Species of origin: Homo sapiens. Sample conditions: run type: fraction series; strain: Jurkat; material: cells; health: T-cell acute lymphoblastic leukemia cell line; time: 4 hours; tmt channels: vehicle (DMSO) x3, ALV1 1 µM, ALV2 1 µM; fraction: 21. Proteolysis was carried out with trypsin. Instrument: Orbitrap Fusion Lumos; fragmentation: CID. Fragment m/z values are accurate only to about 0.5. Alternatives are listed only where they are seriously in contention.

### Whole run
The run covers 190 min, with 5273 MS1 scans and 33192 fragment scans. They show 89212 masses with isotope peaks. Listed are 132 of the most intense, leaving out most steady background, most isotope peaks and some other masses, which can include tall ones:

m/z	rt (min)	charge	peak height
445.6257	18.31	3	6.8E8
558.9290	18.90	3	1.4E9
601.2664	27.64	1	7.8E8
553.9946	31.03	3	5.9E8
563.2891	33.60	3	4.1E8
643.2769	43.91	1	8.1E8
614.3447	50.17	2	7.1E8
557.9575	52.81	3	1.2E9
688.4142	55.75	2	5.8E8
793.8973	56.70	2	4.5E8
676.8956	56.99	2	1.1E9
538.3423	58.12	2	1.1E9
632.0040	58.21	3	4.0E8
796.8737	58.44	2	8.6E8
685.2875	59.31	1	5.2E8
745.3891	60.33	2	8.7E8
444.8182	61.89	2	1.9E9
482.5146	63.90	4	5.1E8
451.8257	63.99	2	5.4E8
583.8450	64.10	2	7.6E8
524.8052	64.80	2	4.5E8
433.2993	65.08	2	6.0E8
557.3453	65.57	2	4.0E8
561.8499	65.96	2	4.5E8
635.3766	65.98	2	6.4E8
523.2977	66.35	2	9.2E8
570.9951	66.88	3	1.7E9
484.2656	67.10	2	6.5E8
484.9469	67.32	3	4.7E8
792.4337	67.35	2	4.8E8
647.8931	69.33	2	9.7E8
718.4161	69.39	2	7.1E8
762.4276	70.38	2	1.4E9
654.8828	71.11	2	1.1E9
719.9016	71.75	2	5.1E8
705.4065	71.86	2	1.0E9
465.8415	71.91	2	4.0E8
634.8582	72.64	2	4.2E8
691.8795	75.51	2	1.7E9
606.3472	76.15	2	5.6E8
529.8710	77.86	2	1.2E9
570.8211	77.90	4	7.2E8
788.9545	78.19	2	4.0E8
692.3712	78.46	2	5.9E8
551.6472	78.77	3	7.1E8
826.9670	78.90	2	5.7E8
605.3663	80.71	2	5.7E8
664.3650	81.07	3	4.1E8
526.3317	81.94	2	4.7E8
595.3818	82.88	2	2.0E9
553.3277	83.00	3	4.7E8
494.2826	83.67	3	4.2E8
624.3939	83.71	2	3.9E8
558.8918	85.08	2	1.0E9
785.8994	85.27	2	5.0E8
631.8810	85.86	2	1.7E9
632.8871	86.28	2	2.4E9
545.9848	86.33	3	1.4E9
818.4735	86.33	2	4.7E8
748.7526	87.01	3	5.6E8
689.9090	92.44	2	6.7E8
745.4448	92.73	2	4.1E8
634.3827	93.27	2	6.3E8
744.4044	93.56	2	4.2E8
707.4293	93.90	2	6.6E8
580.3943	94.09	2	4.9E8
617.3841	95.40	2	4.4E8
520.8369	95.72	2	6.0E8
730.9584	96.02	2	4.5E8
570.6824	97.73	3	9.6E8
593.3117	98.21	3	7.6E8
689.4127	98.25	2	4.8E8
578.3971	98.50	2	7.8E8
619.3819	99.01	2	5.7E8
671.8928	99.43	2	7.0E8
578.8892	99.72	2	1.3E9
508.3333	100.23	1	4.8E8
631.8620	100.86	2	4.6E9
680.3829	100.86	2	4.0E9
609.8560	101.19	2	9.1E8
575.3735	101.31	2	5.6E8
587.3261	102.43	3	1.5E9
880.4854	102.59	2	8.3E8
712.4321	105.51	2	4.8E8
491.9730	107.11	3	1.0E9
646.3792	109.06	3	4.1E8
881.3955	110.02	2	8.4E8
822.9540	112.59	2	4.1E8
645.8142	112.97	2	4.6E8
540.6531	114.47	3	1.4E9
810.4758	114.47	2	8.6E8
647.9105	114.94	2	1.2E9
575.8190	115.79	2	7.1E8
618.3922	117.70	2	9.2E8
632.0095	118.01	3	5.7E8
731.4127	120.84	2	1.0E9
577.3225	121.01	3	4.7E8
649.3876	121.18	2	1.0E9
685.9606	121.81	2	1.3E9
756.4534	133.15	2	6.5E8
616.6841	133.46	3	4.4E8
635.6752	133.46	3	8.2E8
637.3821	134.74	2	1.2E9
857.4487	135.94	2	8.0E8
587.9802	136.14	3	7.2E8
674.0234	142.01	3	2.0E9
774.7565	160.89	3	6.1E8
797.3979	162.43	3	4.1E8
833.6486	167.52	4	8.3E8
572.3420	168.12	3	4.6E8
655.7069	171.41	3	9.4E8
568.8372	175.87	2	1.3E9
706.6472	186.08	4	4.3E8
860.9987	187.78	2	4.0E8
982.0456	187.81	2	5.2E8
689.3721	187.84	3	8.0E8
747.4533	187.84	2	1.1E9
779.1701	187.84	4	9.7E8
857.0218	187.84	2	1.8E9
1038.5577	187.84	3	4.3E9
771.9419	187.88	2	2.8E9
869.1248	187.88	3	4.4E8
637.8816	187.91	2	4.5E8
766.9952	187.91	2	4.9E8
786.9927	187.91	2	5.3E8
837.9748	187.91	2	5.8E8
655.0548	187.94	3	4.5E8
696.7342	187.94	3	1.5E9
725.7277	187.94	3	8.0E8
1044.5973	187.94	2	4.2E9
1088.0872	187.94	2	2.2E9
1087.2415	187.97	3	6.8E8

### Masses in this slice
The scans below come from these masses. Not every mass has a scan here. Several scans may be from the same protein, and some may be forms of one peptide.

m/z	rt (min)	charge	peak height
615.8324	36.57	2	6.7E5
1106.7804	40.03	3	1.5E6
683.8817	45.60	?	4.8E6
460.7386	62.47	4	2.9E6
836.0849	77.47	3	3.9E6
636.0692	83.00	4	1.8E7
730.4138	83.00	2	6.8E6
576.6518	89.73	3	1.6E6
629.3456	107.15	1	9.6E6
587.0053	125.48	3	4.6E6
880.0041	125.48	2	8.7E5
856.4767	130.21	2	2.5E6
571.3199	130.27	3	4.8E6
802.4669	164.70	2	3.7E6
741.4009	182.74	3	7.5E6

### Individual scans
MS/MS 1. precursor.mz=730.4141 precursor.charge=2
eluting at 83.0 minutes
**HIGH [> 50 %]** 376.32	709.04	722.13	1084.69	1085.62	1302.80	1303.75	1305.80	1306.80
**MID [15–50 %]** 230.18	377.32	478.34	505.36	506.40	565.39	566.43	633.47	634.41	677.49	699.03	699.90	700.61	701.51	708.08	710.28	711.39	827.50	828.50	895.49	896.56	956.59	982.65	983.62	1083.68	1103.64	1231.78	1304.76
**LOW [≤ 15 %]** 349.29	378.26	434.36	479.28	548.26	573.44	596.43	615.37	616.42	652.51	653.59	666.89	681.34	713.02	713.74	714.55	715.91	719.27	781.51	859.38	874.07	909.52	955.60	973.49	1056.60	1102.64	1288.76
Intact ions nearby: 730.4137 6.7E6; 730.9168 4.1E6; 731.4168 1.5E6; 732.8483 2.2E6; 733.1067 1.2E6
Fragment annotation:
m/z 376.32: y1+
m/z 505.36: y2+
m/z 633.47: y3+
m/z 895.49: y5+
m/z 982.65: y6+
m/z 1083.68: y7+
m/z 478.34: b2+
m/z 565.39: b3+
m/z 827.50: b5+
m/z 955.60: b6+
m/z 1084.69: b7+
m/z 615.37: y3-H2O+
m/z 616.42: y3-NH3+
m/z 548.26: b3-NH3+
m/z 349.29: a1+
m/z 1056.60: a7+
m/z 479.28: b2+ isotope
m/z 1085.62: b7+ isotope
Hits: {"[TMT6plex]-FTSYVQEK[TMT6plex]": "99%"}
From: Ceramide transfer protein (CERT1, Q9Y5P4)

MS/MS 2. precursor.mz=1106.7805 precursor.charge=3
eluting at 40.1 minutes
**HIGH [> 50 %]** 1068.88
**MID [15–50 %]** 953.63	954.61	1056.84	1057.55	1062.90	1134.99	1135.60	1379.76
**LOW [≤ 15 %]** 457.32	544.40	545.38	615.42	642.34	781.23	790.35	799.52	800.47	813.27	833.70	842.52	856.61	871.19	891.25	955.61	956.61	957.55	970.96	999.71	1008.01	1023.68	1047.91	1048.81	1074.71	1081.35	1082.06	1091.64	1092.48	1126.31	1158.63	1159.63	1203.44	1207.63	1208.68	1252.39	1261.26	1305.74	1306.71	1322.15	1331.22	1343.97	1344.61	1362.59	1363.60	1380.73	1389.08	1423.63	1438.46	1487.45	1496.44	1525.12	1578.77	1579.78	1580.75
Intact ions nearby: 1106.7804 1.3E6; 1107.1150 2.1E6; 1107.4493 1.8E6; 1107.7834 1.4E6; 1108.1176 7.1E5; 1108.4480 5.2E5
Fragment annotation:
m/z 457.32: y4+
m/z 544.40: y5+
m/z 615.42: y6+
m/z 799.52: y8+
m/z 856.61: y9+
m/z 953.63: y10+
m/z 1207.63: y12+
m/z 1379.76: y14+
m/z 871.19: y18++
m/z 642.34: b3+
m/z 842.52: b5+
m/z 1158.63: b8+
m/z 1305.74: b9+
m/z 1578.77: b12+
m/z 1056.84: b18++
m/z 800.47: y8+ isotope
m/z 1159.63: b8+ isotope
m/z 1208.68: y12+ isotope
m/z 1380.73: y14+ isotope
Hits: {"[TMT6plex]-HC[Carbamidomethyl]DSINSDFGSESGGC[Carbamidomethyl]GDSS[Phospho]PGPSASQGPR": "80%", "[TMT6plex]-HC[Carbamidomethyl]DSINSDFGSESGGC[Carbamidomethyl]GDS[Phospho]SPGPSASQGPR": "15%"}
From: Serine/threonine-protein kinase Nek9 (NEK9, Q8TD19)

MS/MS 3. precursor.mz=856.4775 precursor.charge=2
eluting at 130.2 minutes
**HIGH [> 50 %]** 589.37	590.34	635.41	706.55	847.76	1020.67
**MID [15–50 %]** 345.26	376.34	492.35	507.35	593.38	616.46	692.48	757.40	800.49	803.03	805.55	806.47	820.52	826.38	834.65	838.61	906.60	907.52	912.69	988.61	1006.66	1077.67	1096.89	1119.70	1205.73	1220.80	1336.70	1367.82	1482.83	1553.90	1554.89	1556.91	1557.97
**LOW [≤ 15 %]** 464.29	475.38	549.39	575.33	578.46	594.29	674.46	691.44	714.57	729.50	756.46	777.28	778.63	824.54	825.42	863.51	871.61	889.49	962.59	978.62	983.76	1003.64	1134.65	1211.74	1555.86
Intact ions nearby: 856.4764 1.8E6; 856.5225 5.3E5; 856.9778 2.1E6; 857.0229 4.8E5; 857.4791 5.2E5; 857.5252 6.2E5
Fragment annotation:
m/z 376.34: y1+
m/z 507.35: y2+
m/z 578.46: y3+
m/z 635.41: y4+
m/z 706.55: y5+
m/z 805.55: y6+
m/z 906.60: y7+
m/z 1020.67: y8+
m/z 1119.70: y9+
m/z 1220.80: y10+
m/z 1367.82: y11+
m/z 345.26: b1+
m/z 492.35: b2+
m/z 593.38: b3+
m/z 692.48: b4+
m/z 907.52: b6+
m/z 1006.66: b7+
m/z 1077.67: b8+
m/z 1134.65: b9+
m/z 1205.73: b10+
m/z 1336.70: b11+
m/z 1003.64: y8-NH3+
m/z 575.33: b3-H2O+
m/z 674.46: b4-H2O+
m/z 889.49: b6-H2O+
m/z 988.61: b7-H2O+
m/z 464.29: a2+
m/z 978.62: a7+
m/z 847.76: p-H2O++
m/z 594.29: b3+ isotope
Hits: {"[TMT6plex]-DFTVNTVAGAMK[TMT6plex]": "99%"}
From: Rho GTPase-activating protein 35 (ARHGAP35, Q9NRY4)

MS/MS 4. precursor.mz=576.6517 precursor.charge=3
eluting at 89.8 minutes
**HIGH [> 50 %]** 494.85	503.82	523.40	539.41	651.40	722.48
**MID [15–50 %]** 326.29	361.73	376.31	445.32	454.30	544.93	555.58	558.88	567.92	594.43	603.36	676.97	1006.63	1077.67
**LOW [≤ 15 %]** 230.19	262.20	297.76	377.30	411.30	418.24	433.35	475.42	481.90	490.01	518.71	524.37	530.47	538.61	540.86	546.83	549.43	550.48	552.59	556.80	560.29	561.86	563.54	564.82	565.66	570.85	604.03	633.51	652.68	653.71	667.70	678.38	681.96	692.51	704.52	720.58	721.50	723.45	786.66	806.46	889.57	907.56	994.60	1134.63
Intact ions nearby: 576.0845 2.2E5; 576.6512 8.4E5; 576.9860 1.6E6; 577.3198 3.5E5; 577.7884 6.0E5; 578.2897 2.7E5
Relative to scan 3, this peptide measures about 15.99 Da heavier. Recurring here: scan 3's b6+, b7+, b8+, b9+ and y1+. Moved by the same mass: scan 3's y2+ to 523.40, y3+ to 594.43, y4+ to 651.40, y5+ to 722.48.
Fragment annotation:
m/z 376.31: y1+
m/z 523.40: y2+
m/z 262.20: y2++
m/z 594.43: y3+
m/z 651.40: y4+
m/z 326.29: y4++
m/z 722.48: y5+
m/z 361.73: y5++
m/z 411.30: y6++
m/z 806.46: b5+
m/z 907.56: b6+
m/z 454.30: b6++
m/z 1006.63: b7+
m/z 503.82: b7++
m/z 1077.67: b8+
m/z 539.41: b8++
m/z 1134.63: b9+
m/z 567.92: b9++
m/z 603.36: b10++
m/z 676.97: b11++
m/z 633.51: y4-H2O+
m/z 704.52: y5-H2O+
m/z 889.57: b6-H2O+
m/z 445.32: b6-H2O++
m/z 494.85: b7-H2O++
m/z 530.47: b8-H2O++
m/z 558.88: b9-H2O++
m/z 692.51: b4+ or y11++
m/z 377.30: y1+ isotope
m/z 524.37: y2+ isotope
m/z 723.45: y5+ isotope
Hits: {"[TMT6plex]-DFTVNTVAGAM[Oxidation]K[TMT6plex]": "99%"}
From: Rho GTPase-activating protein 35 (ARHGAP35, Q9NRY4)

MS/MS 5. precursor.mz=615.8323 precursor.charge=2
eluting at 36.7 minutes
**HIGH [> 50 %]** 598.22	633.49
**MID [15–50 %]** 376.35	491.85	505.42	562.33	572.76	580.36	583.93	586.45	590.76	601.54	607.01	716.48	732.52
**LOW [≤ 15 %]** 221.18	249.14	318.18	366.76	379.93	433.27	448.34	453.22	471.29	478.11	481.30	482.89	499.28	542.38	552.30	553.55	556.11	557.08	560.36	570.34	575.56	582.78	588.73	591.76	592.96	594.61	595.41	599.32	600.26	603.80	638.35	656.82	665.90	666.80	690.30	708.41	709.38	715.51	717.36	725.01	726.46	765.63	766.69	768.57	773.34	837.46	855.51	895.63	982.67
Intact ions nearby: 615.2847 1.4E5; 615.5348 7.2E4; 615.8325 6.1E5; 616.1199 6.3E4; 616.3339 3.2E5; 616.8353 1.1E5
Against scan 1, this peptide measures about 229.16 Da lighter. Shared peaks include that scan's y1+, y2+, y3+, y5+ and y6+. Moved by the same mass: that scan's b2+ to 249.14, b6+ to 726.46, b7+ to 855.51.
Fragment annotation:
m/z 376.35: y1+
m/z 505.42: y2+
m/z 633.49: y3+
m/z 732.52: y4+
m/z 895.63: y5+
m/z 448.34: y5++
m/z 982.67: y6+
m/z 491.85: y6++
m/z 542.38: y7++
m/z 249.14: b2+
m/z 499.28: b4+
m/z 726.46: b6+
m/z 855.51: b7+
m/z 715.51: y4-NH3+
m/z 482.89: y6-H2O++
m/z 318.18: b3-H2O+
m/z 481.30: b4-H2O+
m/z 580.36: b5-H2O+
m/z 708.41: b6-H2O+
m/z 837.46: b7-H2O+
m/z 221.18: a2+
m/z 471.29: a4+
m/z 607.01: p-H2O++
Hits: {"FTSYVQEK[TMT6plex]": "99%"}
From: Ceramide transfer protein (CERT1, Q9Y5P4)

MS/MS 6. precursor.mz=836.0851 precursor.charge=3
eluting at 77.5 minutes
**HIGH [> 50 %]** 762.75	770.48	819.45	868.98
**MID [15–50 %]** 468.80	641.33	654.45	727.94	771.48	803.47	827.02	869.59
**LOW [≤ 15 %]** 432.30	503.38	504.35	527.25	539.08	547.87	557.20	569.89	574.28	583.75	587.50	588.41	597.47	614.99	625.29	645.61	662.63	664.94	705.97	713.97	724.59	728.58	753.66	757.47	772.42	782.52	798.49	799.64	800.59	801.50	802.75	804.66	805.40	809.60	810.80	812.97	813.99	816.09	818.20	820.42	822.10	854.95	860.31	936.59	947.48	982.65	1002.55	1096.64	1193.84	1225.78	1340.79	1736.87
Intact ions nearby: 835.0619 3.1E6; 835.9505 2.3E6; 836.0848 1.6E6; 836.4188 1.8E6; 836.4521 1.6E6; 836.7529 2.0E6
Fragment annotation:
m/z 432.30: y4+
m/z 503.38: y5+
m/z 574.28: y6+
m/z 770.48: y8+
m/z 869.59: y9+
m/z 982.65: y10+
m/z 1096.64: y11+
m/z 1225.78: y12+
m/z 1340.79: y13+
m/z 625.29: b3+
m/z 527.25: b7++
m/z 583.75: b8++
m/z 641.33: b9++
m/z 705.97: b10++
m/z 762.75: b11++
m/z 819.45: b12++
m/z 1736.87: b13+
m/z 868.98: b13++
m/z 1002.55: b16++
m/z 597.47: a3+
m/z 782.52: a5+
m/z 771.48: y8+ isotope
Hits: {"[TMT6plex]-EEHQGENLDENLVPVAAAEGR": "99%"}
From: E3 ubiquitin-protein ligase AMFR (AMFR, Q9UKV5)

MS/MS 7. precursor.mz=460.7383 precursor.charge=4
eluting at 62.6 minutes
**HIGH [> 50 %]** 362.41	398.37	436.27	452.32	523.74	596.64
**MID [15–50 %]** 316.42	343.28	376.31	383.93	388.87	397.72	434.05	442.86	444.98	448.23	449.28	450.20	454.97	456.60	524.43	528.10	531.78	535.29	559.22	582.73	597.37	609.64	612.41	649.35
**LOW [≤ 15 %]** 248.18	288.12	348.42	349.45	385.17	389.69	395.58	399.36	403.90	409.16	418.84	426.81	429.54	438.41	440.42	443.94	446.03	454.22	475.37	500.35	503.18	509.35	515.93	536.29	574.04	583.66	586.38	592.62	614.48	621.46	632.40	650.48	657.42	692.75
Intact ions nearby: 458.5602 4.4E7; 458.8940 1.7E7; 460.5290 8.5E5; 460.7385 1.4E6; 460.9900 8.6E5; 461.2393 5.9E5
Fragment annotation:
m/z 288.12: y2+
m/z 448.23: y3+
m/z 535.29: y4+
m/z 649.35: y5+
m/z 523.74: y8++
m/z 592.62: y9++
m/z 343.28: b1+
m/z 440.42: b2+
m/z 657.42: b4+
m/z 397.72: b5++
m/z 454.22: b6++
m/z 528.10: b7++
m/z 596.64: b8++
m/z 436.27: b9+++
m/z 632.40: y5-NH3+
m/z 456.60: p-H2O++++
m/z 536.29: y4+ isotope
m/z 650.48: y5+ isotope
Hits: {"[TMT6plex]-LPC[Carbamidomethyl]GHLFHNSC[Carbamidomethyl]LR": "99%"}
From: E3 ubiquitin-protein ligase AMFR (AMFR, Q9UKV5)

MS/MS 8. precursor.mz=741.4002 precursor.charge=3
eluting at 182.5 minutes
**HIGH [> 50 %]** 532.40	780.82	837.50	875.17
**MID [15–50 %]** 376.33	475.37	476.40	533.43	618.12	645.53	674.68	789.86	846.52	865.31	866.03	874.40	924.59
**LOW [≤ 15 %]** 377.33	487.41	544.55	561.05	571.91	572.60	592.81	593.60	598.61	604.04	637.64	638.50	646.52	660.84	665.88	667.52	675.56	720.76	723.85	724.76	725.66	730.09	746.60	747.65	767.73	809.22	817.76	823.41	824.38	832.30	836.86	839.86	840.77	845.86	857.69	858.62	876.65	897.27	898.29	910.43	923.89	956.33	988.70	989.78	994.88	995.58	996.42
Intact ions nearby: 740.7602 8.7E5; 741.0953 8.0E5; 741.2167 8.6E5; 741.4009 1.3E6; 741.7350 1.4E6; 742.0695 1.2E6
Fragment annotation:
m/z 376.33: y1+
m/z 475.37: y2+
m/z 532.40: y3+
m/z 645.53: y4+
m/z 746.60: y5+
m/z 988.70: y7+
m/z 832.30: y12++
m/z 544.55: b7++
m/z 618.12: b8++
m/z 674.68: b9++
m/z 789.86: b11++
m/z 874.40: b13++
m/z 923.89: b14++
m/z 730.09: b10-H2O++
m/z 836.86: b12-H2O++
m/z 377.33: y1+ isotope
m/z 533.43: y3+ isotope
m/z 646.52: y4+ isotope
Hits: {"[TMT6plex]-DSQHFENFLETIGVK[TMT6plex]": "99%"}
From: Cerebral cavernous malformations 2 protein (CCM2, Q9BSQ5)

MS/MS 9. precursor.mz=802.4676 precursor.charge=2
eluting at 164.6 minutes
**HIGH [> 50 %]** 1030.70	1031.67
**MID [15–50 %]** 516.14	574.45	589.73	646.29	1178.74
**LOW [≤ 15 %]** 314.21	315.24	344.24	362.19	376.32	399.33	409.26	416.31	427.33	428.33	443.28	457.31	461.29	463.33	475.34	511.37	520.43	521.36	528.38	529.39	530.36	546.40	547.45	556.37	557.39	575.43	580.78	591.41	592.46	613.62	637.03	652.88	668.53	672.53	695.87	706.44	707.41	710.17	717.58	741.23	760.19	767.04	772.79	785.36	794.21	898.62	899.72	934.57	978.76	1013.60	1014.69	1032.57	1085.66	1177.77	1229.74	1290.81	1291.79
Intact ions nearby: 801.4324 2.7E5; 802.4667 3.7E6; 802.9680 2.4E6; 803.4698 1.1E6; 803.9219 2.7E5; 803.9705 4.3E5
Fragment annotation:
m/z 376.32: y1+
m/z 463.33: y2+
m/z 520.43: y3+
m/z 591.41: y4+
m/z 706.44: y5+
m/z 1030.70: y8+
m/z 516.14: y8++
m/z 1177.77: y9+
m/z 589.73: y9++
m/z 1290.81: y10+
m/z 646.29: y10++
m/z 695.87: y11++
m/z 314.21: b3+
m/z 427.33: b4+
m/z 574.45: b5+
m/z 898.62: b8+
m/z 409.26: b4-H2O+
m/z 556.37: b5-H2O+
m/z 399.33: a4+
m/z 546.40: a5+
m/z 521.36: y3+ isotope
Hits: {"TLVLFPNIDAGSK[TMT6plex]": "99%"}
From: Bifunctional UDP-N-acetylglucosamine 2-epimerase/N-acetylmannosamine kinase (GNE, Q9Y223)

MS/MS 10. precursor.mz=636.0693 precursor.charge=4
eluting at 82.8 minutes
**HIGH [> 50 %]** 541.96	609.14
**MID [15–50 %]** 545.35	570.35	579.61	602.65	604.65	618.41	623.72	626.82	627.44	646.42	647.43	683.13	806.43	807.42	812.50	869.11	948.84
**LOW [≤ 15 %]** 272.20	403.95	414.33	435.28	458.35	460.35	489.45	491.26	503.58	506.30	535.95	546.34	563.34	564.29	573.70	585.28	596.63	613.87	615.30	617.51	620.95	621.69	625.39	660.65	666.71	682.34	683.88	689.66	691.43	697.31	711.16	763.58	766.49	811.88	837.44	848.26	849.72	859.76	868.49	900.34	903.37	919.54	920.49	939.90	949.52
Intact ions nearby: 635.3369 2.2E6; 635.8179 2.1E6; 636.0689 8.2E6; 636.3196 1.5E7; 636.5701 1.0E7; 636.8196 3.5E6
Fragment annotation:
m/z 272.20: y2+
m/z 458.35: y3+
m/z 806.43: y6+
m/z 403.95: y6++
m/z 919.54: y7+
m/z 460.35: y7++
m/z 900.34: y15++
m/z 414.33: b2+
m/z 613.87: b9++
m/z 682.34: b10++
m/z 711.16: b11++
m/z 811.88: b13++
m/z 541.96: b13+++
m/z 868.49: b14++
m/z 579.61: b14+++
m/z 618.41: a4+
m/z 545.35: y4+ or b3+
m/z 646.42: y5+ or b4+
m/z 666.71: y17+++ or b16+++
m/z 948.84: y16++ or b15++
m/z 807.42: y6+ isotope
m/z 920.49: y7+ isotope
Hits: {"[TMT6plex]-LAMTPTERPHGSDIC[Carbamidomethyl]TSWPR": "99%"}
From: Serine/threonine-protein kinase Nek9 (NEK9, Q8TD19)

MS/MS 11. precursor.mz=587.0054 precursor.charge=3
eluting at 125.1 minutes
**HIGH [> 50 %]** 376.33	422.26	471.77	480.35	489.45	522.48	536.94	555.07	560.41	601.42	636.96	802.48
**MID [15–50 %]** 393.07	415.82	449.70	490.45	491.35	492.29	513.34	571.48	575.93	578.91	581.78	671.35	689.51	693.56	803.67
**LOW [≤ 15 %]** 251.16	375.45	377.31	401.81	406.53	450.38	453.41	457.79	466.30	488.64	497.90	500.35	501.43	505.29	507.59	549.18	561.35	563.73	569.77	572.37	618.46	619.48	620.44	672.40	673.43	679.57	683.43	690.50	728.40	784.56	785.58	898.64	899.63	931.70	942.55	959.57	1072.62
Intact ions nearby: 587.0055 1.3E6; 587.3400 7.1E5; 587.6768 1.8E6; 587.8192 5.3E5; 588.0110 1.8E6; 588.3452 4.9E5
Fragment annotation:
m/z 376.33: y1+
m/z 618.46: y3+
m/z 488.64: y6++
m/z 601.42: y8++
m/z 636.96: y9++
m/z 671.35: b5+
m/z 784.56: b6+
m/z 393.07: b6++
m/z 449.70: b7++
m/z 571.48: b9++
m/z 497.90: b8-H2O++
m/z 683.43: b11-H2O++
m/z 377.31: y1+ isotope
Hits: {"[TMT6plex]-DAAAILLDEQNK[TMT6plex]": "99%"}
From: Zinc finger matrin-type protein 5 (ZMAT5, Q9UDW3)

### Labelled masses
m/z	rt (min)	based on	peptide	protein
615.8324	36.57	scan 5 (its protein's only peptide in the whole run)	FTSYVQEK[TMT6plex]	CERT1 (rests on one peptide)
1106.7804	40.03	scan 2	[TMT6plex]-HC[Carbamidomethyl]DSINSDFGSESGGC[Carbamidomethyl]GDSS[Phospho]PGPSASQGPR (site uncertain)	NEK9
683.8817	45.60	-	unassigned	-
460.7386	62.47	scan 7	[TMT6plex]-LPC[Carbamidomethyl]GHLFHNSC[Carbamidomethyl]LR	AMFR
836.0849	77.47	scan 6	[TMT6plex]-EEHQGENLDENLVPVAAAEGR	AMFR
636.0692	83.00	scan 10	[TMT6plex]-LAMTPTERPHGSDIC[Carbamidomethyl]TSWPR	NEK9
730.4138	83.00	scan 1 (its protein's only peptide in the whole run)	[TMT6plex]-FTSYVQEK[TMT6plex]	CERT1 (rests on one peptide)
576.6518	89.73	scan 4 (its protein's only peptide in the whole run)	[TMT6plex]-DFTVNTVAGAM[Oxidation]K[TMT6plex]	ARHGAP35 (rests on one peptide)
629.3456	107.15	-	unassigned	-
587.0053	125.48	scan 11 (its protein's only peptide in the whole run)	[TMT6plex]-DAAAILLDEQNK[TMT6plex]	ZMAT5 (rests on one peptide)
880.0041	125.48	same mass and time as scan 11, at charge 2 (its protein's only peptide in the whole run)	[TMT6plex]-DAAAILLDEQNK[TMT6plex]	ZMAT5 (rests on one peptide)
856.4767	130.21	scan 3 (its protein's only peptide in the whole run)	[TMT6plex]-DFTVNTVAGAMK[TMT6plex]	ARHGAP35 (rests on one peptide)
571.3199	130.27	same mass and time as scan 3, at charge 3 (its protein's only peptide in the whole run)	[TMT6plex]-DFTVNTVAGAMK[TMT6plex]	ARHGAP35 (rests on one peptide)
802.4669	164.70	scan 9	TLVLFPNIDAGSK[TMT6plex]	GNE
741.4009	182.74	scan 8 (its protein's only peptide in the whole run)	[TMT6plex]-DSQHFENFLETIGVK[TMT6plex]	CCM2 (rests on one peptide)

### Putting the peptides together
- Scans 2 and 10: 2 peptides of Serine/threonine-protein kinase Nek9 (NEK9, Q8TD19). These scans cover residues 10-39 and 682-701 of its 979 residues.
- Scans 6 and 7: 2 peptides of E3 ubiquitin-protein ligase AMFR (AMFR, Q9UKV5). These scans cover residues 354-366 and 392-412 of its 643 residues.